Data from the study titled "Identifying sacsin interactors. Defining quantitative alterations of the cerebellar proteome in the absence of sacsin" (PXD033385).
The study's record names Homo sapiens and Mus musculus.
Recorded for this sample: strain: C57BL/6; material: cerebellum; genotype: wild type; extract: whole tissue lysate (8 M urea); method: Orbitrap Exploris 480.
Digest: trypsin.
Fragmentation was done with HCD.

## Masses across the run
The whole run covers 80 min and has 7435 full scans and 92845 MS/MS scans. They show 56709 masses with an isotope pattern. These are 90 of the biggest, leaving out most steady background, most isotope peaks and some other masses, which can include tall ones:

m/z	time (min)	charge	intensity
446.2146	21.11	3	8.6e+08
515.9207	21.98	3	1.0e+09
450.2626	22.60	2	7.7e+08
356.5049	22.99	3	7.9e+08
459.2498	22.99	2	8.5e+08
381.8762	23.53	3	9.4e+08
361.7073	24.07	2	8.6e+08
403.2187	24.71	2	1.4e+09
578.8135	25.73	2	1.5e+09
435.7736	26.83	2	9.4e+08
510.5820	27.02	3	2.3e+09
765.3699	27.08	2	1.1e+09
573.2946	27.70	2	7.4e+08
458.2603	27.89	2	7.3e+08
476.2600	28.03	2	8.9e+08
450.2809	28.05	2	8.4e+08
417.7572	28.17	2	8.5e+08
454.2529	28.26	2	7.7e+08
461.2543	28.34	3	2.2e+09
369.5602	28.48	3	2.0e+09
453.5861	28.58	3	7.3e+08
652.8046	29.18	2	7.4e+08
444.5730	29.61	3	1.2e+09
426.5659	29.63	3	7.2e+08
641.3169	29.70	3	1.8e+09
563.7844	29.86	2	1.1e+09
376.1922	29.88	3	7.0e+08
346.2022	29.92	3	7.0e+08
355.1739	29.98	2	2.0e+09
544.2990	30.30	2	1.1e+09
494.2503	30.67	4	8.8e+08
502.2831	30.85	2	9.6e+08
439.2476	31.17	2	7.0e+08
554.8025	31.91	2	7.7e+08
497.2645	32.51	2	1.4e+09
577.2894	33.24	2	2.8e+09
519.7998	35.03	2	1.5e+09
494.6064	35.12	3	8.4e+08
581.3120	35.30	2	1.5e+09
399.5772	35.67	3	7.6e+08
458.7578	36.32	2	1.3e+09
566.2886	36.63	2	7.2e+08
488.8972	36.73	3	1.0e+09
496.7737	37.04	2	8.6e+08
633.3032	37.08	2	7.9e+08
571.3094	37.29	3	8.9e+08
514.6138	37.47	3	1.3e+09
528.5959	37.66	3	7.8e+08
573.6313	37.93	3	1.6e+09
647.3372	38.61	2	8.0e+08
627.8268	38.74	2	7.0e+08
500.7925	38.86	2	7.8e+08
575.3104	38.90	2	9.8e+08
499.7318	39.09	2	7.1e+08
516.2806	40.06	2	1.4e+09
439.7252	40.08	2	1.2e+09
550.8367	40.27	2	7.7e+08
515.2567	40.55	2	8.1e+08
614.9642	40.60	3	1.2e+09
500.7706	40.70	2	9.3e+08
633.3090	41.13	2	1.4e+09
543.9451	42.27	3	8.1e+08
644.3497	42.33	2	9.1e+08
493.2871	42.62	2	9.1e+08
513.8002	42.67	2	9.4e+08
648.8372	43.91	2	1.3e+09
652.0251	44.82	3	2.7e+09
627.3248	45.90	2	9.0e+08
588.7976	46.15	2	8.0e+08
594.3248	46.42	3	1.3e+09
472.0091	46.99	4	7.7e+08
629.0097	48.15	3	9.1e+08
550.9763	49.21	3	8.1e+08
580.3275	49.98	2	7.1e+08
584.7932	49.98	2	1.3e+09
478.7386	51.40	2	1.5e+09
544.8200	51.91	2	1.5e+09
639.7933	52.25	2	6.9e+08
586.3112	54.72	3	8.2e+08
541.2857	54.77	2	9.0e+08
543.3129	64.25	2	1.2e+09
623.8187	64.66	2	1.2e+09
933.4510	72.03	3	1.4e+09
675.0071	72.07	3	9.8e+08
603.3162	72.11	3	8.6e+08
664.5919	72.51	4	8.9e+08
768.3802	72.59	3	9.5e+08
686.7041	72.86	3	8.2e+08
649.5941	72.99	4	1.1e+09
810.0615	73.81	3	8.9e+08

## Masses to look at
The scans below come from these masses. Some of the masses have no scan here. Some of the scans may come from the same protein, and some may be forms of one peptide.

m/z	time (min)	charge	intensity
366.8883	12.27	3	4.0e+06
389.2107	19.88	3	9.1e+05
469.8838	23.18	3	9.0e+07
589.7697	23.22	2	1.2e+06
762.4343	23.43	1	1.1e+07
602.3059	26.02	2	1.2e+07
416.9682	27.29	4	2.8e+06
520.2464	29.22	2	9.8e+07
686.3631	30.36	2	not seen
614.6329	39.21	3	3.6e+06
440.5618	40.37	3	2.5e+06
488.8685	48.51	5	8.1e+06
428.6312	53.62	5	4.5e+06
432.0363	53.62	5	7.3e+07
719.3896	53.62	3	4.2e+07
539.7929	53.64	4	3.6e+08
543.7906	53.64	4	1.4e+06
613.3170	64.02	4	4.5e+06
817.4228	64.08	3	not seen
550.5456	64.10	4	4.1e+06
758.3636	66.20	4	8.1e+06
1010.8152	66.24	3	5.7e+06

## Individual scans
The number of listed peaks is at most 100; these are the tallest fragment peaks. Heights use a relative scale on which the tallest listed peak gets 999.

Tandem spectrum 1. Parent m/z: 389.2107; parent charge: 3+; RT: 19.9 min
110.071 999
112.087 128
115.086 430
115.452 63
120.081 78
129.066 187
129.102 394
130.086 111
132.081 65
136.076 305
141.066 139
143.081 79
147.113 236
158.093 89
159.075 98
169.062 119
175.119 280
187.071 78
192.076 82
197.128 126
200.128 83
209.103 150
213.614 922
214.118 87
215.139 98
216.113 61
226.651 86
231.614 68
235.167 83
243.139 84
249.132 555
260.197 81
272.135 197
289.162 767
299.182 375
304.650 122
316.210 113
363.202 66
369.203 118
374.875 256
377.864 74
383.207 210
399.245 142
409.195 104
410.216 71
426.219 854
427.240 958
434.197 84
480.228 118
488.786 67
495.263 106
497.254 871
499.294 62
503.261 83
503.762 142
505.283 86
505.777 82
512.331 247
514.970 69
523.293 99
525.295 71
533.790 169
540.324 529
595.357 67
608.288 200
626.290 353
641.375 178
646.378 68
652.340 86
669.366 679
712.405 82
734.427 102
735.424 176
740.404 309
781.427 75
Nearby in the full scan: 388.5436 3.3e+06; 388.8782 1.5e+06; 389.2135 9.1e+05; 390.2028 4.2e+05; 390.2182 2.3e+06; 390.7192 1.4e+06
Matched peaks:
- y1 +R, 175.119
- y2 +N, 289.162
- y3 +H, 426.219
- y3^2, 213.614
- y4 +A, 497.254
- y4^2, 249.132
- b1 +[+43.0058]-V, 143.081
- b2 +R, 299.182
- b3 +Q, 427.240
- b4 +L, 540.324
- b5 +E, 669.366
- b6 +A, 740.404
- y1-NH3, 158.093
- y2-NH3, 272.135
- y3-NH3, 409.195
- y4-NH3, 480.228
- y5-H2O, 608.288
- y5-H2O^2, 304.650
- y8-NH3^2, 503.762
- b3-NH3, 410.216
- b4-NH3, 523.293
- b5-NH3, 652.340
- a1, 115.086
- a3, 399.245
- a4, 512.331
- a5, 641.375
- a6, 712.405
- precursor-H2O^3, 383.207
- internal AH, 209.103
- immonium H, 110.071
- immonium R-NH3, 112.087
Top hit: [+43.0058]-VRQLEAHNR (prob. 90%)
Protein: Neurofilament heavy polypeptide (Nefh, P19246)

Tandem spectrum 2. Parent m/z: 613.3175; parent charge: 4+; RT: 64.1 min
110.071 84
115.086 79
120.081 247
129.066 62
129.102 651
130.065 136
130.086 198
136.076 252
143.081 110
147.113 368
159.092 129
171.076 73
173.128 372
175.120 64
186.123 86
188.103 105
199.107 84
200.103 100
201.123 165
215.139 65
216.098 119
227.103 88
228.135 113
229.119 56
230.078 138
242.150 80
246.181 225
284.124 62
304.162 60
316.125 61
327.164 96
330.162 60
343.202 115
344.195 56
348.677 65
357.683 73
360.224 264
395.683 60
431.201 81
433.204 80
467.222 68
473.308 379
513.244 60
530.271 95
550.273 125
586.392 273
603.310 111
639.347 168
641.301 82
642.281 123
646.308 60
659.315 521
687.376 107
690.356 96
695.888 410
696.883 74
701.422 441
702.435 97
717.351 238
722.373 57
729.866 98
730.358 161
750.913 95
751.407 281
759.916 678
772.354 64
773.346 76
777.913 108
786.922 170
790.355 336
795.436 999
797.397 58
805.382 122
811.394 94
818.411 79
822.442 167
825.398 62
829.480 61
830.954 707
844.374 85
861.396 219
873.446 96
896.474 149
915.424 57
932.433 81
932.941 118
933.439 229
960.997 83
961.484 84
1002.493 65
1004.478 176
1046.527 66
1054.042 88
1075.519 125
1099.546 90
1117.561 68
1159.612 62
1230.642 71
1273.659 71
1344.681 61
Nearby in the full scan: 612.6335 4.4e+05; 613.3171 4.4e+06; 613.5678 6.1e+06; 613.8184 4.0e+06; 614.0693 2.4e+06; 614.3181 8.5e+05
Matched peaks:
- y1 +K, 147.113
- y2 +V, 246.181
- y3 +N, 360.224
- y4 +L, 473.308
- y5 +L, 586.392
- y6 +D, 701.422
- y7 +Q, 829.480
- y10^2 +REY, 639.347
- y11^2 +L, 695.888
- y12^2 +Q, 759.916
- y13^2 +A, 795.436
- y14^2 +A, 830.954
- y15^2 +M, 896.474
- y16^2 +E, 960.997
- y17^2 +W, 1054.042
- b2 +NT, 216.098
- b3 +K, 344.195
- b4 +W, 530.271
- b5 +E, 659.315
- b5^2, 330.162
- b6 +M, 790.355
- b6^2, 395.683
- b7 +A, 861.396
- b7^2, 431.201
- b8 +A, 932.433
- b12^2, 729.866
- b13^2 +Y, 811.394
- b15^2 +QD, 932.941
- y1-H2O, 129.102
- y1-NH3, 130.086
- y3-NH3, 343.202
- y11-NH3^2, 687.376
- y12-H2O^2, 750.913
- y12-NH3^2, 751.407
- y13-NH3^2, 786.922
- y14-NH3^2, 822.442
- y19-H2O^2, 1159.612
- b3-NH3, 327.164
- b4-NH3, 513.244
- b5-H2O, 641.301
- b5-NH3, 642.281
- b6-H2O, 772.354
- b7-NH3, 844.374
- a2, 188.103
- internal AA-CO, 115.086
- internal AA, 143.081
- internal AQ, 200.103
- internal DL-CO, 201.123
- internal LN, 228.135
- internal DL, 229.119
- internal QL, 242.150
- immonium Y, 136.076
- immonium W, 159.092
- b15^2+i, 933.439
Top hit: NTKWEMAAQLREYQDLLNVK (prob. 99%)
Protein: Neurofilament heavy polypeptide (Nefh, P19246)

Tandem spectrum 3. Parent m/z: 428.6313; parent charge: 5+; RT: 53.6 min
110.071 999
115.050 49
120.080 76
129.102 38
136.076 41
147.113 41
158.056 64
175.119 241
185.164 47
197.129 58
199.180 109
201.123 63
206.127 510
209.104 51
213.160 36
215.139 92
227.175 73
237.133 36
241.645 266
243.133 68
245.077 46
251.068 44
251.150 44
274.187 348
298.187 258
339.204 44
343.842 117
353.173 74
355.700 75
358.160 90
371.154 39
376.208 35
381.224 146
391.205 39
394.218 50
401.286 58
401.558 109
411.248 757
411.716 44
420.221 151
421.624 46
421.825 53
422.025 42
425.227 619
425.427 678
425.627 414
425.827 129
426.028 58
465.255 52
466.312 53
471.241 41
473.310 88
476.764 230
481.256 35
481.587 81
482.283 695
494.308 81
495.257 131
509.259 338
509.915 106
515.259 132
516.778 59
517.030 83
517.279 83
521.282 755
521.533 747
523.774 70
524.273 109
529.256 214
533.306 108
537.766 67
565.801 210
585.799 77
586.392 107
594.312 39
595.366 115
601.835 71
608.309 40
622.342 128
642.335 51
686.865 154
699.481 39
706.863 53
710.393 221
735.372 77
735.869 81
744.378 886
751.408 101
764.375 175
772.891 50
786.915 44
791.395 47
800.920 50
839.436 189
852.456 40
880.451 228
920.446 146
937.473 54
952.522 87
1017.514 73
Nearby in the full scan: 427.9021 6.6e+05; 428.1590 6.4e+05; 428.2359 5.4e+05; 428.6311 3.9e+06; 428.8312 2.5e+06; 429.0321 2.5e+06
Matched peaks:
- y1 +R, 175.119
- y2 +V, 274.187
- y3 +H, 411.248
- y3^2, 206.127
- y4 +A, 482.283
- y4^2, 241.645
- y5 +I, 595.366
- y5^2, 298.187
- y6 +D, 710.393
- y6^2, 355.700
- y7 +E, 839.436
- y7^2, 420.221
- y8 +L, 952.522
- y8^2, 476.764
- y9^2 +L, 533.306
- y10^2 +H, 601.835
- y10^3, 401.558
- b8, 937.473
- b9^2 +H, 537.766
- b10^2 +L, 594.312
- b13^2 +LED, 772.891
- y3-NH3, 394.218
- y4-NH3, 465.255
- b8-NH3, 920.446
- b9-NH3^2, 529.256
- b10-NH3^2, 585.799
- b11-NH3^2, 642.335
- b12-NH3^2, 706.863
- b13-NH3^2, 764.375
- precursor-NH3^5, 425.227
- internal LL-CO, 199.180
- internal AH, 209.104
- internal LE-CO, 215.139
- internal LL, 227.175
- internal HV, 237.133
- internal LE, 243.133
- internal ED, 245.077
- internal HL, 251.150
- internal LED, 358.160
- internal Q[-17.0265]LR, 381.224
- internal LLED, 471.241
- internal Q[-17.0265]LRL, 494.308
- immonium H, 110.071
- precursor-NH3^5+i, 425.427
- precursor-NH3^5+2i, 425.627
- precursor-NH3^5+3i, 425.827
Top hit: GQ[-17.0265]LRLEQEHLLEDIAHVR (prob. 35%); alternatively GQLRLEQ[-17.0265]EHLLEDIAHVR (prob. 35%)
Protein: Neurofilament heavy polypeptide (Nefh, P19246), if the peptide is right

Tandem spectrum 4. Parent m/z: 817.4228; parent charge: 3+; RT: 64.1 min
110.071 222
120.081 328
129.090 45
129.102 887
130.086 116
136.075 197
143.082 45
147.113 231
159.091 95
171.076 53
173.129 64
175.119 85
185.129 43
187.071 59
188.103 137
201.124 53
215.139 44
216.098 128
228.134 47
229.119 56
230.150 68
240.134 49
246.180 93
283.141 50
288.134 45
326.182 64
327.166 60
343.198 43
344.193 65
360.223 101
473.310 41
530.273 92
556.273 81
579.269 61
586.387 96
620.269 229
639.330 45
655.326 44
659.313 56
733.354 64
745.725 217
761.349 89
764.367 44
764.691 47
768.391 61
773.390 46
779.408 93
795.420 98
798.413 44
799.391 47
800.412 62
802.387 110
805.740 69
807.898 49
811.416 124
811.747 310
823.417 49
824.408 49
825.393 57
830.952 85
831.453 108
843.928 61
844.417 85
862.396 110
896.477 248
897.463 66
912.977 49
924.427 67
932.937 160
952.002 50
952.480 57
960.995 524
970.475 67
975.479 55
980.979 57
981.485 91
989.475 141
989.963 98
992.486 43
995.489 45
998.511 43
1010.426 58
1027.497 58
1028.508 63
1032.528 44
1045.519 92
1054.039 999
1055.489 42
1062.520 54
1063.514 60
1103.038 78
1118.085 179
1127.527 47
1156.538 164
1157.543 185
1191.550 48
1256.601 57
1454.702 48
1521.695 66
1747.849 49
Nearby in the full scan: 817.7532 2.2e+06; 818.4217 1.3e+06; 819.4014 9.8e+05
Same neutral mass as scan 2, at another charge and at about the same time. Shared peaks include that scan's y2, y3, y4, y5, y14^2, y15^2, y16^2 and y17^2.
Matched peaks:
- y1 +K, 147.113
- y2 +V, 246.180
- y3 +N, 360.223
- y4 +L, 473.310
- y5 +L, 586.387
- y14^2, 830.952
- y15^2 +M, 896.477
- y16^2 +E, 960.995
- y17^2 +W, 1054.039
- y18^2 +K, 1118.085
- y18^3, 745.725
- y19^3 +T, 779.408
- b2 +NT, 216.098
- b3 +K, 344.193
- b4 +W, 530.273
- b5 +E, 659.313
- b15^2, 932.937
- b16^2 +L, 989.475
- b18^2 +LN, 1103.038
- y1-H2O, 129.102
- y1-NH3, 130.086
- y3-NH3, 343.198
- y16-H2O^2, 952.002
- y16-NH3^2, 952.480
- y17-NH3^2, 1045.519
- b3-H2O, 326.182
- b3-NH3, 327.166
- b10-NH3, 1156.538
- b13-H2O^2, 802.387
- b15-NH3^2, 924.427
- a2, 188.103
- precursor-H2O^3, 811.416
- precursor-NH3^3, 811.747
- internal AA, 143.082
- internal DL-CO, 201.124
- internal LN, 228.134
- internal DL, 229.119
- internal TK, 230.150
- immonium Y, 136.075
- immonium W, 159.091
- y14^2+i, 831.453
- b10-NH3+i, 1157.543
Top hit: NTKWEMAAQLREYQDLLNVK (prob. 99%)
Protein: Neurofilament heavy polypeptide (Nefh, P19246)

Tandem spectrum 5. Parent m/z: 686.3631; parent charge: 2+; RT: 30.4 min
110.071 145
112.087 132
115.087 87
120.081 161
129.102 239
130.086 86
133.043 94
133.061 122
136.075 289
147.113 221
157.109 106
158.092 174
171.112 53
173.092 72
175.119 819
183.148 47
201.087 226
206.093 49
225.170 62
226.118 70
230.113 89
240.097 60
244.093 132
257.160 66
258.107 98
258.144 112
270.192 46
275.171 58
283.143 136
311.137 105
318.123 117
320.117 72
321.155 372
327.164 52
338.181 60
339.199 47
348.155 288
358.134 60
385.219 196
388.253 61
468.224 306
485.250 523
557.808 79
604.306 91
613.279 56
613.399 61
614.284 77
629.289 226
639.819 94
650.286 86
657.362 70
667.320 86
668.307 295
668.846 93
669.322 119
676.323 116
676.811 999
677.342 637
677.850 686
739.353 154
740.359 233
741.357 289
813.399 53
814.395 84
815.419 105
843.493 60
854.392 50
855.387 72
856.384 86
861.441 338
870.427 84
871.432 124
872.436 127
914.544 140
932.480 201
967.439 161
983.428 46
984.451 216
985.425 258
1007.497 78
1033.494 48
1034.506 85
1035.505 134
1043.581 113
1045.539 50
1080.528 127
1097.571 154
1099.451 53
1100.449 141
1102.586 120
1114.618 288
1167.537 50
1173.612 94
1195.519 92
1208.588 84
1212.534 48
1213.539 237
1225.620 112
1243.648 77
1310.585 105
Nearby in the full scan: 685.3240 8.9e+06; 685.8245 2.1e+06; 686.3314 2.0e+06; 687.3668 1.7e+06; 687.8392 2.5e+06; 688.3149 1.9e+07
Matched peaks:
- y1 +K, 147.113
- y2 +Q, 275.171
- y3 +L, 388.253
- y7, 843.493
- y8 +A, 914.544
- y9 +E, 1043.581
- y10 +A, 1114.618
- y10^2, 557.808
- y11 +E, 1243.648
- b2 +QE, 258.107
- b10, 1097.571
- b11 +Q, 1225.620
- y1-H2O, 129.102
- y1-NH3, 130.086
- y2-H2O, 257.160
- y2-NH3, 258.144
- b2-H2O, 240.097
- b3-H2O, 311.137
- b9-NH3, 967.439
- b10-NH3, 1080.528
- b11-NH3, 1208.588
- b11-H2O^2, 604.306
- a2, 230.113
- precursor-NH3^2, 677.850
- immonium R-NH3, 112.087
Top hit: QEAEAARVELQK (prob. 99%)
Protein: Neurofilament heavy polypeptide (Nefh, P19246)

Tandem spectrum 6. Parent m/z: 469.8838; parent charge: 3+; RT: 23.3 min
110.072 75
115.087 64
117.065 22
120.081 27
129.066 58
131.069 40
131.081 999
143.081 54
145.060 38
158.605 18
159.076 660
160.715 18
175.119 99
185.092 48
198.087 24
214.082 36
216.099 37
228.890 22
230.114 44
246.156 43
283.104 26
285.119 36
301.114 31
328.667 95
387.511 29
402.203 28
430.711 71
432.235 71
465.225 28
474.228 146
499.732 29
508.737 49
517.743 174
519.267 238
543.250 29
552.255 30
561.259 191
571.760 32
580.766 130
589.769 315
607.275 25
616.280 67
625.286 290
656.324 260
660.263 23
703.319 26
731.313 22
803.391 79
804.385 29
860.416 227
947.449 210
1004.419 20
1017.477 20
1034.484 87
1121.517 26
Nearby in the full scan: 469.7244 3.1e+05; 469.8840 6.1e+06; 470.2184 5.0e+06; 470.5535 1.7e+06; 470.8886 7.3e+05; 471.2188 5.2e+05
Matched peaks:
- y1 +R, 175.119
- y2 +A, 246.156
- y3 +W, 432.235
- y4 +S, 519.267
- y5 +H, 656.324
- y5^2, 328.667
- y6 +F, 803.391
- y6^2, 402.203
- y7 +G, 860.416
- y7^2, 430.711
- y8 +S, 947.449
- y8^2, 474.228
- y9 +S, 1034.484
- y9^2, 517.743
- y10 +S, 1121.517
- y10^2, 561.259
- y11^2 +G, 589.769
- y12^2 +A, 625.286
- b2 +SA, 159.076
- b3 +A, 230.114
- y8-H2O^2, 465.225
- y9-H2O^2, 508.737
- y10-H2O^2, 552.255
- y11-H2O^2, 580.766
- y12-H2O^2, 616.280
- a2, 131.081
- internal AA-CO, 115.087
- internal GS-CO, 117.065
- internal AG, 129.066
- internal AA, 143.081
- internal GS, 145.060
- internal AGS-H2O, 198.087
- internal AGS, 216.099
- immonium H, 110.072
- immonium F, 120.081
Top hit: SAAGSSSGFHSWAR (prob. 99%)
Protein: Neurofilament heavy polypeptide (Nefh, P19246)

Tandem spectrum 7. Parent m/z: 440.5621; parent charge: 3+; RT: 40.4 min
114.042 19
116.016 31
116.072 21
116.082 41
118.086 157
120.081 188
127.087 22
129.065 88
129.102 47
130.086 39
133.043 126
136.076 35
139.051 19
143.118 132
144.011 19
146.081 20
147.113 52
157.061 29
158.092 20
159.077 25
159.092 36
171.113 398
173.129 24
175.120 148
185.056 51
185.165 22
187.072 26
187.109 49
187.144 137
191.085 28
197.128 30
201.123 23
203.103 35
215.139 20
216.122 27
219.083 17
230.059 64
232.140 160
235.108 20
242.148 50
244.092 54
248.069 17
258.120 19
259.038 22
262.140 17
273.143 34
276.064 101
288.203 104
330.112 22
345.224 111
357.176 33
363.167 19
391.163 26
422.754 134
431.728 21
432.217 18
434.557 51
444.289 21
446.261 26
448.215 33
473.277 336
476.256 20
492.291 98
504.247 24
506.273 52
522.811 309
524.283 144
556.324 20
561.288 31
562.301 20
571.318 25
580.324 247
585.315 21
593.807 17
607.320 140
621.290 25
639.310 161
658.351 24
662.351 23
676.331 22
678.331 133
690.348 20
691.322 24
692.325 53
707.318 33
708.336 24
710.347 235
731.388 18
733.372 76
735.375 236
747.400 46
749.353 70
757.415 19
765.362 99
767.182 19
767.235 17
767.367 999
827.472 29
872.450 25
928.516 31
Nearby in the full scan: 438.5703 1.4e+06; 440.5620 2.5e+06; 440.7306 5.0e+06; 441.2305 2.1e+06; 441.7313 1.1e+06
Matched peaks:
- y1 +R, 175.120
- y2 +I, 288.203
- y7^2, 422.754
- y8^2 +T, 473.277
- y9^2 +V, 522.811
- y10^2 +D, 580.324
- b2 +C[+57.0215]D, 276.064
- y1-NH3, 158.092
- y4-NH3, 556.324
- y7-NH3, 827.472
- y8-NH3, 928.516
- y10-H2O^2, 571.318
- a1, 133.043
- a2, 248.069
- precursor-H2O^3, 434.557
Top hit: C[+57.0215]DVTSALREIR (prob. 99%)
Protein: Neurofilament heavy polypeptide (Nefh, P19246)

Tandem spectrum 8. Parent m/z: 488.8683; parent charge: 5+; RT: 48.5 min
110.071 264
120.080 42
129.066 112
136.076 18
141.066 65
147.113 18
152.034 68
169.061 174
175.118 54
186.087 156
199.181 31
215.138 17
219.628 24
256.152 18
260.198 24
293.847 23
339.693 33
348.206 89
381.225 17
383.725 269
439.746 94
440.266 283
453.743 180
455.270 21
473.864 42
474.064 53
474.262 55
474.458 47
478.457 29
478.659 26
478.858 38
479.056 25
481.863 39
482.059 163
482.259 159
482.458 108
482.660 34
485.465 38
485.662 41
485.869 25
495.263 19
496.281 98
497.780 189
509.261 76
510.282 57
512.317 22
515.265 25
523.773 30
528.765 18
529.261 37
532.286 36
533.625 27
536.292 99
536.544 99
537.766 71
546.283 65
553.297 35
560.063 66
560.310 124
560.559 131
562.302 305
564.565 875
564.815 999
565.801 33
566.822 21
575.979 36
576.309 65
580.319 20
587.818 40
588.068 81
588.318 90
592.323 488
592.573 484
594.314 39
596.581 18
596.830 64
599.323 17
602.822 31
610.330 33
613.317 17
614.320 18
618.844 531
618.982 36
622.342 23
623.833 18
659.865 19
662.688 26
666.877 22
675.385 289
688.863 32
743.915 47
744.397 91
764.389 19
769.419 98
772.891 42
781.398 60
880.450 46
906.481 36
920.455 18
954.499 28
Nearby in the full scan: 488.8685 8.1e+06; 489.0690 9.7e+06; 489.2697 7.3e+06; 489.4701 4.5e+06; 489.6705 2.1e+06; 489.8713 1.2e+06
Matched peaks:
- y1 +R, 175.118
- y5^2, 348.206
- y6^2 +A, 383.725
- y6^3, 256.152
- y7^2 +I, 440.266
- y7^3, 293.847
- y8^2 +D, 497.780
- y9^2 +E, 562.302
- y10^2 +L, 618.844
- y11^2 +L, 675.385
- y12^2 +H, 743.915
- y12^3, 496.281
- y16^3, 662.688
- b2 +GQ, 186.087
- b4 +LR, 455.270
- b8, 954.499
- b9^2 +H, 546.283
- b10^2 +L, 602.822
- b13^2 +LED, 781.398
- y5-NH3^2, 339.693
- y9-H2O^2, 553.297
- y10-NH3^2, 610.330
- y11-NH3^2, 666.877
- b2-NH3, 169.061
- b4-NH3^2, 219.628
- b9-NH3^2, 537.766
- b10-NH3^2, 594.314
- b13-NH3^2, 772.891
- precursor-NH3^5, 485.465
- internal LRLE, 512.317
- immonium H, 110.071
- precursor-NH3^5+i, 485.662
Top hit: GQLRLEQEHLLEDIAHVRQR (prob. 99%)
Protein: Neurofilament heavy polypeptide (Nefh, P19246)

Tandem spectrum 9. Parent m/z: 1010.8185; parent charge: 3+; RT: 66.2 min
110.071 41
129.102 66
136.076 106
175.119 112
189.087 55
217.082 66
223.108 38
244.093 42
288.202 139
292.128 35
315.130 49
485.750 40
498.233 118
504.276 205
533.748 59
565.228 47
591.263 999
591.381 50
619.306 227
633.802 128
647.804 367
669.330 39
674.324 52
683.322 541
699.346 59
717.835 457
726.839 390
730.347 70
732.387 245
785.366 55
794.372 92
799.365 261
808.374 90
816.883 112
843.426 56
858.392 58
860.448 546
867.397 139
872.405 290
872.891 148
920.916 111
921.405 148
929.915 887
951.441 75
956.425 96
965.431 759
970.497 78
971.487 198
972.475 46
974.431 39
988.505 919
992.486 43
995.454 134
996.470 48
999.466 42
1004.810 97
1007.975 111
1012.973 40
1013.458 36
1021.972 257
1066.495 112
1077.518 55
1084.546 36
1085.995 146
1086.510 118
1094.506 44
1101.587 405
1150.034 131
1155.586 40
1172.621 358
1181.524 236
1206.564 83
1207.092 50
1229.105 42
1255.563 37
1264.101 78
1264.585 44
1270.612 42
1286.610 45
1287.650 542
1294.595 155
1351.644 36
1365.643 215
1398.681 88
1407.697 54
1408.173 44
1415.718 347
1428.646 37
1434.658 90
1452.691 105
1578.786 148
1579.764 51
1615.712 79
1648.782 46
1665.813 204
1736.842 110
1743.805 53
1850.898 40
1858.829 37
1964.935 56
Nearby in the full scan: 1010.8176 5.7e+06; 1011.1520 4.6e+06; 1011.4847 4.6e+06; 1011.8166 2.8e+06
Matched peaks:
- y1 +R, 175.119
- y2 +L, 288.202
- y4 +SE, 504.276
- y5 +D, 619.306
- y6 +L, 732.387
- y7 +Q, 860.448
- y8 +Q, 988.505
- y9 +I, 1101.587
- y10 +A, 1172.621
- y11 +D, 1287.650
- y12 +Q, 1415.718
- y13 +Y, 1578.786
- y14 +S, 1665.813
- y15 +A, 1736.842
- y17 +DI, 1964.935
- y21^2, 1229.105
- y22^2 +D, 1286.610
- y24^2 +LE, 1407.697
- b2 +SE, 217.082
- b6, 730.347
- b7 +H, 867.397
- b8 +Q, 995.454
- b8^2, 498.233
- b9 +A, 1066.495
- b9^2, 533.748
- b10 +D, 1181.524
- b10^2, 591.263
- b11 +I, 1294.595
- b11^2, 647.804
- b12 +A, 1365.643
- b12^2, 683.322
- b13 +S, 1452.691
- b13^2, 726.839
- b14 +Y, 1615.712
- b14^2, 808.374
- b15 +Q, 1743.805
- b15^2, 872.405
- b16 +D, 1858.829
- b16^2, 929.915
- b17^2 +A, 965.431
- b18^2 +I, 1021.972
- b19^2 +Q, 1085.995
- b20^2 +Q, 1150.034
- b21^2 +L, 1206.564
- b22^2 +D, 1264.101
- b25^2 +SEL, 1428.646
- y7-NH3, 843.426
- y8-H2O, 970.497
- y8-NH3, 971.487
- y8-H2O^2, 485.750
- y9-NH3, 1084.546
- y10-NH3, 1155.586
- y11-NH3, 1270.612
- y12-NH3, 1398.681
- y12-H2O^2, 699.346
- y14-NH3, 1648.782
- b12-H2O^2, 674.324
- b13-H2O, 1434.658
- b13-H2O^2, 717.835
- b14-H2O^2, 799.365
- b16-H2O^2, 920.916
- b16-NH3^2, 921.405
- b17-H2O^2, 956.425
- b18-H2O^2, 1012.973
- b18-NH3^2, 1013.458
- b22-NH3^2, 1255.563
- a2, 189.087
- precursor-H2O^3, 1004.810
- internal QD, 244.093
- internal YQ, 292.128
- internal QAD, 315.130
- immonium H, 110.071
- immonium Y, 136.076
Top hit: SELEDRHQADIASYQDAIQQLDSELR (prob. 99%)
Protein: Neurofilament heavy polypeptide (Nefh, P19246)

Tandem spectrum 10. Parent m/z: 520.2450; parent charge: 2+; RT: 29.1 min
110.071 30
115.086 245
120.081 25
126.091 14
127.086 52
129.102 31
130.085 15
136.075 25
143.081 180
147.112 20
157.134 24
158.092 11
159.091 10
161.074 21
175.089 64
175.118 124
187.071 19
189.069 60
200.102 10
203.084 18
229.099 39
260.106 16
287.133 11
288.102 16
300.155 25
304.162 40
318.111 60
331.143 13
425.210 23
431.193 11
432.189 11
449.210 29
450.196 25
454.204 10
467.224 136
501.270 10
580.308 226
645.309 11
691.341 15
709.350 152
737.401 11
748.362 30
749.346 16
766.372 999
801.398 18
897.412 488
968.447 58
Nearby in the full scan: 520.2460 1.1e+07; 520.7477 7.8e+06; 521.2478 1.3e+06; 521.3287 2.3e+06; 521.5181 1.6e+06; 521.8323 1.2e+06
Matched peaks:
- y1 +R, 175.118
- y2 +E, 304.162
- y3 +Y, 467.224
- y4 +L, 580.308
- y5 +E, 709.350
- y6 +G, 766.372
- y7 +M, 897.412
- y7^2, 449.210
- y8 +A, 968.447
- b2 +AA, 143.081
- b4 +MG, 331.143
- y1-NH3, 158.092
- y2-NH3, 287.133
- y3-NH3, 450.196
- y5-H2O, 691.341
- y6-H2O, 748.362
- y6-NH3, 749.346
- a2, 115.086
- internal MG-CO, 161.074
- internal AM-CO, 175.089
- internal GE, 187.071
- internal MG, 189.069
- internal AM, 203.084
- internal AMG, 260.106
- internal GEL, 300.155
- internal MGE, 318.111
- internal MGEL, 431.193
- immonium Y, 136.075
Top hit: AAMGELYER (prob. 99%)
Protein: Neurofilament heavy polypeptide (Nefh, P19246)

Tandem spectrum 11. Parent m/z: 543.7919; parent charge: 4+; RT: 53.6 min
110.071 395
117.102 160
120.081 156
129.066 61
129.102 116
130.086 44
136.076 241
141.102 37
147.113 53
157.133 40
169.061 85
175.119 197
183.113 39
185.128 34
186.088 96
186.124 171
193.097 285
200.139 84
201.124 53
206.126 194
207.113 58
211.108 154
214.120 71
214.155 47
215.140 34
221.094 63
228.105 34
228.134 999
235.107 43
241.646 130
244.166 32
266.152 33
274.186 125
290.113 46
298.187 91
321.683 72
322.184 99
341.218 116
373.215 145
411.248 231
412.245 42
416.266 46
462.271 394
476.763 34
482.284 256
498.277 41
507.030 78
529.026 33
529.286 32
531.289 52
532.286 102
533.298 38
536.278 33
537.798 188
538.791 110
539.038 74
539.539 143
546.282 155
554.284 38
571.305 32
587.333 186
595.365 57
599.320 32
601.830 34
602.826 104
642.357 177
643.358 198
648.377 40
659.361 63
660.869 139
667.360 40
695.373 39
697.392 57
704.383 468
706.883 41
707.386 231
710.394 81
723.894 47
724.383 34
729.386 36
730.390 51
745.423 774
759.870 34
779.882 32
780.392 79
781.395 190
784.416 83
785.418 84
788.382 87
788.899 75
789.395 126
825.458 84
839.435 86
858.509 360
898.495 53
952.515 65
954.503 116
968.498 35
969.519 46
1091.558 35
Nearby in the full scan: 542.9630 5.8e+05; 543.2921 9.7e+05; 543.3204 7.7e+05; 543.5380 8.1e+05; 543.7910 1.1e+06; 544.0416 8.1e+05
Compared with scan 8, this peptide measures about 268.17 Da lighter. The peaks in common include that scan's b2, b8 and y1.
Matched peaks:
- y1 +R, 175.119
- y2 +V, 274.186
- y3 +H, 411.248
- y3^2, 206.126
- y4 +A, 482.284
- y4^2, 241.646
- y5 +I, 595.365
- y5^2, 298.187
- y6 +D, 710.394
- y7 +E, 839.435
- y8 +L, 952.515
- y8^2, 476.763
- y9^2 +L, 533.298
- b2 +GQ, 186.088
- b6, 697.392
- b7 +Q, 825.458
- b8 +E, 954.503
- b9^2 +H[+15.9949], 554.284
- b11^2 +LL, 667.360
- b13^2 +ED, 789.395
- y12-H2O^2, 729.386
- b2-NH3, 169.061
- b13-H2O^2, 780.392
- precursor-NH3^4, 539.539
- internal IAH, 322.184
- immonium H, 110.071
Top hit: GQLRLEQEH[+15.9949]LLEDIAHVR (prob. 60%)
Protein: Neurofilament heavy polypeptide (Nefh, P19246), if the peptide is right

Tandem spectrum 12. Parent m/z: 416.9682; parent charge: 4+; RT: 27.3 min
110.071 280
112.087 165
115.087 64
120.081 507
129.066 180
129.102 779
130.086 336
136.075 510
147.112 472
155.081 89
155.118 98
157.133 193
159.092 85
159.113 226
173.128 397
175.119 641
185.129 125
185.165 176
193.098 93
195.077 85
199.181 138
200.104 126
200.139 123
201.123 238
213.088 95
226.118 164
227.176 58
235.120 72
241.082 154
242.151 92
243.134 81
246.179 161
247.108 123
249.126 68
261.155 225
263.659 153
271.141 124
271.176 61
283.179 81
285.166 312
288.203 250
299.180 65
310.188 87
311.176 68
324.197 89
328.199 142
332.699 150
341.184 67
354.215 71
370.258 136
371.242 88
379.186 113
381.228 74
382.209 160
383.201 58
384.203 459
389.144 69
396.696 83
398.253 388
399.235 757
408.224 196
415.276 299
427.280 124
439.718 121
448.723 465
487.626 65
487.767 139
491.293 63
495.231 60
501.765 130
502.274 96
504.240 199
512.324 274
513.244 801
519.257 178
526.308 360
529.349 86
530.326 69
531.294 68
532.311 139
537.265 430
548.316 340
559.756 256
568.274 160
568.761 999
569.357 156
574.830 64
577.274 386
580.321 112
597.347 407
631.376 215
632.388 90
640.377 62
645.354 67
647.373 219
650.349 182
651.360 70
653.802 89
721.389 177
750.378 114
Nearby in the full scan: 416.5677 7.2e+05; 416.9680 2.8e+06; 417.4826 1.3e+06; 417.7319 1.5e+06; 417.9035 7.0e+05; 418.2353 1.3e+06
Matched peaks:
- y1 +R, 175.119
- y5^2, 332.699
- y6^2 +C, 384.203
- y7^2 +E, 448.723
- y8^2 +E, 513.244
- y9^2 +Q, 577.274
- b2 +KA, 200.139
- b3 +Q, 328.199
- b4 +A, 399.235
- b5 +L, 512.324
- b6 +Q, 640.377
- y3-NH3, 427.280
- y6-NH3, 750.378
- y7-H2O^2, 439.718
- y8-H2O^2, 504.240
- y9-H2O^2, 568.274
- y9-NH3^2, 568.761
- b3-H2O, 310.188
- b3-NH3, 311.176
- b4-H2O, 381.228
- b4-NH3, 382.209
- a4, 371.242
- internal AQA, 271.141
- immonium R-NH3, 112.087
- immonium Y, 136.075
Top hit: KAQALQEECGYLRR (prob. 99%)
Protein: Neurofilament heavy polypeptide (Nefh, P19246)

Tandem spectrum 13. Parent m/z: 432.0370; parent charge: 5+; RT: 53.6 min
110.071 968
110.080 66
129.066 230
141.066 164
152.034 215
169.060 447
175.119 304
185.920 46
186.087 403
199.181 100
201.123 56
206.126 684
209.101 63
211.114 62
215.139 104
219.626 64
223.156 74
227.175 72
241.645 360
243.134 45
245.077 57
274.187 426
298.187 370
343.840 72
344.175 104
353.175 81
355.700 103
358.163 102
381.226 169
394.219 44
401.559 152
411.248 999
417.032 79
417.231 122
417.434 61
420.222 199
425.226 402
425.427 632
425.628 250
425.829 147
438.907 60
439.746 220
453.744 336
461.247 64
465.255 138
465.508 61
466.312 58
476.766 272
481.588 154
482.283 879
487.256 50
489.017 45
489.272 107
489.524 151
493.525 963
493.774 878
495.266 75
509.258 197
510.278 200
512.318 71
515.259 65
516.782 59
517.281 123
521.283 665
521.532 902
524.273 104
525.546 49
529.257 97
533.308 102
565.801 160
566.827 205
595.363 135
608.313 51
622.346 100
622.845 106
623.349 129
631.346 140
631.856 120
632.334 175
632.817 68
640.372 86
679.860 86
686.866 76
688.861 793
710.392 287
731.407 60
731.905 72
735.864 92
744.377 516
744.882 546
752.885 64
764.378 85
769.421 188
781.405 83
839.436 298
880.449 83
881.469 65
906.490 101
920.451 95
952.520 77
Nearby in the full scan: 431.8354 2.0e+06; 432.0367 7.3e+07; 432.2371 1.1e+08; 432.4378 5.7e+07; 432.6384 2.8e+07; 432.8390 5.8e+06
Relative to scan 8, this peptide measures about 284.16 Da lighter. The peaks in common include scan 8's b2, b13^2 and y1. Moved by the same mass, divided by the ion's charge: that scan's y5^2 to 206.126 (y3^2 here), y6^2 to 241.645 (y4^2 here), y7^2 to 298.187 (y5^2 here), y8^2 to 355.700 (y6^2 here), y9^2 to 420.222 (y7^2 here).
Matched peaks:
- y1 +R, 175.119
- y2 +V, 274.187
- y3 +H, 411.248
- y3^2, 206.126
- y4 +A, 482.283
- y4^2, 241.645
- y5 +I, 595.363
- y5^2, 298.187
- y6 +D, 710.392
- y6^2, 355.700
- y7 +E, 839.436
- y7^2, 420.222
- y8 +L, 952.520
- y8^2, 476.766
- y9^2 +L, 533.308
- y10^3 +H, 401.559
- y12^3 +QE, 487.256
- b2 +GQ, 186.087
- b13^2, 781.405
- y3-NH3, 394.219
- y4-NH3, 465.255
- b2-NH3, 169.060
- b4-NH3^2, 219.626
- internal LED, 358.163
- internal LRLE, 512.318
- immonium H, 110.071
Top hit: GQLRLEQEHLLEDIAHVR (prob. 99%)
Protein: Neurofilament heavy polypeptide (Nefh, P19246)

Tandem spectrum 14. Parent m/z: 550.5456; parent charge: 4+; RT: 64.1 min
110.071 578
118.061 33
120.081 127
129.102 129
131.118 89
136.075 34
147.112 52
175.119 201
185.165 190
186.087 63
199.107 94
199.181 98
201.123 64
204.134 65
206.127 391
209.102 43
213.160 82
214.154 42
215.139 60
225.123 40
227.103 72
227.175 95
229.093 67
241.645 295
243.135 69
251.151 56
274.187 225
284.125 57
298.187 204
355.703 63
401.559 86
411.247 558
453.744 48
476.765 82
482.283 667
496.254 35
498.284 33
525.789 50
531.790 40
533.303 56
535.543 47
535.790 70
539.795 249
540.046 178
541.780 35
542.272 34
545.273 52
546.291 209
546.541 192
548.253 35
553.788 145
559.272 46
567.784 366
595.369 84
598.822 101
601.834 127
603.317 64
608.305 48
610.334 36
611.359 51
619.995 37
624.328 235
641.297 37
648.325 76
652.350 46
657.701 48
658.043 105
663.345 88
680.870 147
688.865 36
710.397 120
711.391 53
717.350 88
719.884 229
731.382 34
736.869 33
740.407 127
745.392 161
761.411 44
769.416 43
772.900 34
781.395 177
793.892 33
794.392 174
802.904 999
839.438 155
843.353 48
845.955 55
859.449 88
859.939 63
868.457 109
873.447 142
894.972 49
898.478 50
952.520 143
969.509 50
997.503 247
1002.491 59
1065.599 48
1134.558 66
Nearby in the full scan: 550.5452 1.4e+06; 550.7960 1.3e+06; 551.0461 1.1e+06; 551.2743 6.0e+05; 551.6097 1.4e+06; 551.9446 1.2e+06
Relative to scan 13, the neutral mass is about 43.00 Da heavier. Shared peaks include that scan's y5^2, y6, y6^2, y7, y8, y8^2, y9^2 and y10^3. Shifted by that mass, divided by the ion's charge: that scan's b2 to 229.093, b13^2 to 802.904.
Matched peaks:
- y1 +R, 175.119
- y2 +V, 274.187
- y3 +H, 411.247
- y3^2, 206.127
- y4 +A, 482.283
- y4^2, 241.645
- y5 +I, 595.369
- y5^2, 298.187
- y6 +D, 710.397
- y6^2, 355.703
- y7 +E, 839.438
- y8 +L, 952.520
- y8^2, 476.765
- y9 +L, 1065.599
- y9^2, 533.303
- y10^2 +H, 601.834
- y10^3, 401.559
- y15^3, 619.995
- y16^3 +L, 657.701
- b2 +[+43.0058]-GQ, 229.093
- b4 +LR, 498.284
- b5 +L, 611.359
- b6 +E, 740.407
- b7 +Q, 868.457
- b8 +E, 997.503
- b9 +H, 1134.558
- b9^2, 567.784
- b10^2 +L, 624.328
- b11^2 +L, 680.870
- b12^2 +E, 745.392
- b13^2 +D, 802.904
- b14^2 +I, 859.449
- b15^2 +A, 894.972
- b9-NH3^2, 559.272
- b12-NH3^2, 736.869
- b13-H2O^2, 793.892
- b13-NH3^2, 794.392
- a8, 969.509
- precursor-NH3^4, 546.291
- internal LL-CO, 199.181
- internal AH, 209.102
- internal LE-CO, 215.139
- internal LE-H2O, 225.123
- internal LL, 227.175
- internal LE, 243.135
- internal HL, 251.151
- immonium H, 110.071
- precursor-NH3^4+i, 546.541
Top hit: [+43.0058]-GQLRLEQEHLLEDIAHVR (prob. 85%)
Protein: Neurofilament heavy polypeptide (Nefh, P19246)

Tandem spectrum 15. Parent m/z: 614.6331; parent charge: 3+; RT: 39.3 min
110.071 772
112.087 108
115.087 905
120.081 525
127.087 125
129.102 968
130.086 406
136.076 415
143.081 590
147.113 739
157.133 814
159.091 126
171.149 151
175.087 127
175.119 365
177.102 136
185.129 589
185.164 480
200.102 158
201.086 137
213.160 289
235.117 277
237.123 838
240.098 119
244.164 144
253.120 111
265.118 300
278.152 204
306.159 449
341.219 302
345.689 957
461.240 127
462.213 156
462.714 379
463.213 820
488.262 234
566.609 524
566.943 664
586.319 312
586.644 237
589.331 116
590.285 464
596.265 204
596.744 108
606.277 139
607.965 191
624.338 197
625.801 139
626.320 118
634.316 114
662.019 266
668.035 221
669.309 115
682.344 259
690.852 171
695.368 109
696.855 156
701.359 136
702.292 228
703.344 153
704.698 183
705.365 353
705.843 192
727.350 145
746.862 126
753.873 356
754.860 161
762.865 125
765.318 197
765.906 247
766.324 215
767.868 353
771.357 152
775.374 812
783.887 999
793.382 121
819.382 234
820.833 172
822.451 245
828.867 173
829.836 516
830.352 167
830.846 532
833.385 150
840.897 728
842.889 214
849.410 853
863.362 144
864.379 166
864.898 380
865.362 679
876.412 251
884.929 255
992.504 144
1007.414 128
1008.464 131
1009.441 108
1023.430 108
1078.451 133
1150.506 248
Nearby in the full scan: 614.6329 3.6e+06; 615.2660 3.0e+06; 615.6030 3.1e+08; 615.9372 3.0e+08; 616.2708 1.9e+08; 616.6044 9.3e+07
Matched peaks:
- y1 +R, 175.119
- y2 +M, 306.159
- y5^2 +VRE, 345.689
- y7^2 +RE, 488.262
- y9^2 +YE, 634.316
- y10^2 +L, 690.852
- y12^2 +GE, 783.887
- y13^2 +M, 849.410
- y13^3, 566.609
- y14^2 +A, 884.929
- y14^3, 590.285
- b2 +AA, 143.081
- b8, 865.362
- b10 +RE, 1150.506
- b12^2 +VR, 703.344
- b13^2 +E, 767.868
- b14^2 +M, 833.385
- y9-NH3^2, 625.801
- y10-NH3^2, 682.344
- y11-NH3^2, 746.862
- y12-NH3^2, 775.374
- y13-NH3^2, 840.897
- y14-NH3^2, 876.412
- a2, 115.087
- precursor-H2O^3, 607.965
- immonium R-NH3, 112.087
- immonium Y, 136.076
- y13^3+i, 566.943
Top hit: AAMGELYEREVREMR with an M+2 precursor (prob. 99%)
Protein: Neurofilament heavy polypeptide (Nefh, P19246)

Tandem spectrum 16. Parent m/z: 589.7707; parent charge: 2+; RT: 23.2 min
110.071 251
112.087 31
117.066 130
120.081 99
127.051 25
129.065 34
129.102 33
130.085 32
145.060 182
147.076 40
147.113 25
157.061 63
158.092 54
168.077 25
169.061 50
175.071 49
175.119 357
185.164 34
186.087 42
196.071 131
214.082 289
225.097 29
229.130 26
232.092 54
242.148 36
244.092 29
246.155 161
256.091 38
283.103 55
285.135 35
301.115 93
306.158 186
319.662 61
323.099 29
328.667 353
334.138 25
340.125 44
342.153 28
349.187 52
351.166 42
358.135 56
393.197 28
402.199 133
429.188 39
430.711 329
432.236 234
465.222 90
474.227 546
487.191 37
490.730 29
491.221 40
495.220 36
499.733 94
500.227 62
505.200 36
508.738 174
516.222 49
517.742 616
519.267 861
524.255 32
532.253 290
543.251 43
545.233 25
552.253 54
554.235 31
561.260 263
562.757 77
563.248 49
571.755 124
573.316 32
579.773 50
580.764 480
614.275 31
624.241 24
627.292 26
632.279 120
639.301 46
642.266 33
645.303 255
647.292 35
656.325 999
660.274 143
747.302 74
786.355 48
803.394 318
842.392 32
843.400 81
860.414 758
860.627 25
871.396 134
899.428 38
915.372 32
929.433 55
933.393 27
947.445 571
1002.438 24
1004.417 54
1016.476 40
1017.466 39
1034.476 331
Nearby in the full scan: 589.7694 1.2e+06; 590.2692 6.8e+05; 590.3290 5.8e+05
Compared with scan 6, the neutral mass is about 229.10 Da lighter. The peaks in common include that scan's y6^2, y7, y7^2, y8, y8^2, y9, y9^2 and y10^2.
Matched peaks:
- y1 +R, 175.119
- y2 +A, 246.155
- y3 +W, 432.236
- y4 +S, 519.267
- y5 +H, 656.325
- y5^2, 328.667
- y6 +F, 803.394
- y6^2, 402.199
- y7 +G, 860.414
- y7^2, 430.711
- y8 +S, 947.445
- y8^2, 474.227
- y9 +S, 1034.476
- y9^2, 517.742
- y10^2 +S, 561.260
- b2 +GS, 145.060
- b3 +S, 232.092
- b7, 660.274
- b8 +S, 747.302
- b10 +WA, 1004.417
- y1-NH3, 158.092
- y2-NH3, 229.130
- y5-NH3, 639.301
- y5-H2O^2, 319.662
- y6-H2O^2, 393.197
- y8-H2O, 929.433
- y8-H2O^2, 465.222
- y9-H2O, 1016.476
- y9-H2O^2, 508.738
- y10-H2O^2, 552.253
- b2-H2O, 127.051
- b3-H2O, 214.082
- b4-H2O, 301.115
- b5-H2O, 358.135
- b6-H2O, 505.200
- b7-H2O, 642.266
- b9-H2O, 915.372
- a2, 117.066
- a7, 632.279
- precursor-H2O^2, 580.764
- internal SS-CO, 147.076
- internal SS-H2O, 157.061
- internal SS, 175.071
- internal HS, 225.097
- internal FH, 285.135
- internal GFH, 342.153
- internal SGFH, 429.188
- immonium H, 110.071
- immonium R-NH3, 112.087
- immonium F, 120.081
Top hit: GSSSGFHSWAR (prob. 99%)
Protein: Neurofilament heavy polypeptide (Nefh, P19246)

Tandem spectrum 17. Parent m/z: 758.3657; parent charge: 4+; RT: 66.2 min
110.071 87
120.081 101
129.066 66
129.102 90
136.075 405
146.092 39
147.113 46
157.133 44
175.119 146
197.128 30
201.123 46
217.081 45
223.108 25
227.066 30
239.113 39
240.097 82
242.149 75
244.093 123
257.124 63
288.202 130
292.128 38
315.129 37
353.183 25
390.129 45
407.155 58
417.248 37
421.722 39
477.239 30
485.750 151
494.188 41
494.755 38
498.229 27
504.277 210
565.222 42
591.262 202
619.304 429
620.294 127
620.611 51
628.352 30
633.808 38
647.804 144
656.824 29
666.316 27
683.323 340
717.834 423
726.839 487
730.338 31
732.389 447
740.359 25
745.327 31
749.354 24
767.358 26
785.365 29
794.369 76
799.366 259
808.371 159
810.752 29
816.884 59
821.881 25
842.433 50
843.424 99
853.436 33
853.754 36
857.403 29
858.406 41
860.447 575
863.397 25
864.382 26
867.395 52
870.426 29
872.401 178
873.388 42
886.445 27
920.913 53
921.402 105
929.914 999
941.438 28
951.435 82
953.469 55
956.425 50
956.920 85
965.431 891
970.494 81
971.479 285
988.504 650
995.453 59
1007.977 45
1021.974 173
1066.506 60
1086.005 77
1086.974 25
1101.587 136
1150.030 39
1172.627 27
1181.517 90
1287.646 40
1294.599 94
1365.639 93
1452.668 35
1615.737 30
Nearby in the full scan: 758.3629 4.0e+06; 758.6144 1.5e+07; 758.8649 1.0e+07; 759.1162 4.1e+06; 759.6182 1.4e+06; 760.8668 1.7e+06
The same neutral mass as scan 9, at another charge and at about the same time. Shared peaks include scan 9's y4, y5, y6, y7, y8, y9, y10 and y11.
Matched peaks:
- y1 +R, 175.119
- y2 +L, 288.202
- y3 +E, 417.248
- y4 +S, 504.277
- y5 +D, 619.304
- y6 +L, 732.389
- y7 +Q, 860.447
- y8 +Q, 988.504
- y8^2, 494.755
- y9 +I, 1101.587
- y10 +A, 1172.627
- y11 +D, 1287.646
- b2 +SE, 217.081
- b6, 730.338
- b7 +H, 867.395
- b8 +Q, 995.453
- b8^2, 498.229
- b10 +AD, 1181.517
- b10^2, 591.262
- b11 +I, 1294.599
- b11^2, 647.804
- b12 +A, 1365.639
- b12^2, 683.323
- b13 +S, 1452.668
- b13^2, 726.839
- b14 +Y, 1615.737
- b14^2, 808.371
- b15^2 +Q, 872.401
- b16^2 +D, 929.914
- b17^2 +A, 965.431
- b18^2 +I, 1021.974
- b19^2 +Q, 1086.005
- b20^2 +Q, 1150.030
- y7-H2O, 842.433
- y7-NH3, 843.424
- y7-H2O^2, 421.722
- y8-H2O, 970.494
- y8-NH3, 971.479
- y8-H2O^2, 485.750
- b13-H2O^2, 717.834
- b14-H2O^2, 799.366
- b15-H2O^2, 863.397
- b16-H2O^2, 920.913
- b16-NH3^2, 921.402
- b17-H2O^2, 956.425
- b17-NH3^2, 956.920
- internal IQ, 242.149
- internal QD, 244.093
- internal QQ, 257.124
- internal YQ, 292.128
- internal QAD, 315.129
- internal YQD, 407.155
- internal SYQD, 494.188
- immonium H, 110.071
- immonium Y, 136.075
Top hit: SELEDRHQADIASYQDAIQQLDSELR (prob. 99%)
Protein: Neurofilament heavy polypeptide (Nefh, P19246)

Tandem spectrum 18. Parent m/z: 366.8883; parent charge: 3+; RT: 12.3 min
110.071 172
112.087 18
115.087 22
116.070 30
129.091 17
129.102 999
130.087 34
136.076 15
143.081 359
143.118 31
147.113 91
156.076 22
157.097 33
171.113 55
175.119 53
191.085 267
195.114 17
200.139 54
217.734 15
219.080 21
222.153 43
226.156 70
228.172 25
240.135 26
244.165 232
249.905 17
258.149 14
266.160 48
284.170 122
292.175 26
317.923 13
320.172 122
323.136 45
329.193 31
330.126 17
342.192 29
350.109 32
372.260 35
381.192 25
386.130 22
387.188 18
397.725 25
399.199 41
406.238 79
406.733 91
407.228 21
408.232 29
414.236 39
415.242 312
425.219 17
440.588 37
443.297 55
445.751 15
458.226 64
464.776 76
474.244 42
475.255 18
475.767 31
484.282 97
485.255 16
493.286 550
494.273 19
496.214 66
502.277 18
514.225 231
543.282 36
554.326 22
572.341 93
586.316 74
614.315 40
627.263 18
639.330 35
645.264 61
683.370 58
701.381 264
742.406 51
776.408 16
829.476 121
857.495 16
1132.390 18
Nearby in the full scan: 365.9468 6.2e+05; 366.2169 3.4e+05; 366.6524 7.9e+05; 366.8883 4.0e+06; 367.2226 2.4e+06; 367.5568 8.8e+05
Matched peaks:
- y1 +K, 147.113
- y2 +P, 244.165
- y3 +K, 372.260
- y4 +A, 443.297
- y4^2, 222.153
- y5 +E, 572.341
- y6 +E, 701.381
- y7 +K, 829.476
- y7^2, 415.242
- y8^2 +V, 464.776
- y9^2 +G, 493.286
- y9^3, 329.193
- b2 +LG, 171.113
- y1-H2O, 129.102
- y1-NH3, 130.087
- y2-H2O, 226.156
- y5-H2O, 554.326
- y6-H2O, 683.370
- y6-H2O^2, 342.192
- y7-H2O^2, 406.238
- y7-NH3^2, 406.733
- y9-H2O^2, 484.282
- b6-NH3, 639.330
- b6-NH3^2, 320.172
- a2, 143.118
- internal GV, 157.097
- internal AK, 200.139
- internal VK, 228.172
- internal KEE, 387.188
- internal GVKE, 414.236
- internal KEEA, 458.226
Top hit: LGVKEEAKPK (prob. 99%)
Protein: Neurofilament heavy polypeptide (Nefh, P19246)

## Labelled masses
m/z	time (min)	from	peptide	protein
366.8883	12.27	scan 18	LGVKEEAKPK	Nefh
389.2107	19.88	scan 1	[+43.0058]-VRQLEAHNR	Nefh
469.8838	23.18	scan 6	SAAGSSSGFHSWAR	Nefh
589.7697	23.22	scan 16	GSSSGFHSWAR	Nefh
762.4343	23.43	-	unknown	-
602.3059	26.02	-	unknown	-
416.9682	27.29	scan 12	KAQALQEECGYLRR	Nefh
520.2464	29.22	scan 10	AAMGELYER	Nefh
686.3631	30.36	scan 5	QEAEAARVELQK	Nefh
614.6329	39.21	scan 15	AAMGELYEREVREMR with an M+2 precursor	Nefh
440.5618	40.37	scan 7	C[+57.0215]DVTSALREIR	Nefh
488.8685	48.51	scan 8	GQLRLEQEHLLEDIAHVRQR	Nefh
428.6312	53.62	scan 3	GQ[-17.0265]LRLEQEHLLEDIAHVR (only a guess)	Nefh, if the peptide is right
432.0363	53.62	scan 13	GQLRLEQEHLLEDIAHVR	Nefh
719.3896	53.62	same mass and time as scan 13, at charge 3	GQLRLEQEHLLEDIAHVR	Nefh
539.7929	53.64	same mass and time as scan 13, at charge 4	GQLRLEQEHLLEDIAHVR	Nefh
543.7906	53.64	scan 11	GQLRLEQEH[+15.9949]LLEDIAHVR (uncertain)	Nefh, if the peptide is right
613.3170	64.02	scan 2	NTKWEMAAQLREYQDLLNVK	Nefh
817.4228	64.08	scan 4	NTKWEMAAQLREYQDLLNVK	Nefh
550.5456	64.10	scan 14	[+43.0058]-GQLRLEQEHLLEDIAHVR	Nefh
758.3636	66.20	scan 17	SELEDRHQADIASYQDAIQQLDSELR	Nefh
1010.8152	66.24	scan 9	SELEDRHQADIASYQDAIQQLDSELR	Nefh

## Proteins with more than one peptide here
- Scans 1, 2, 4, 5, 6, 7, 8, 9, 10, 12, 13, 14, 15, 16, 17 and 18: 13 peptides of Neurofilament heavy polypeptide (Nefh, P19246). These scans cover residues 39-52, 113-121, 138-152, 163-182, 205-230, 263-273, 345-390 and 973-982 of its 1090 residues. Scans 3 and 11 may belong here too.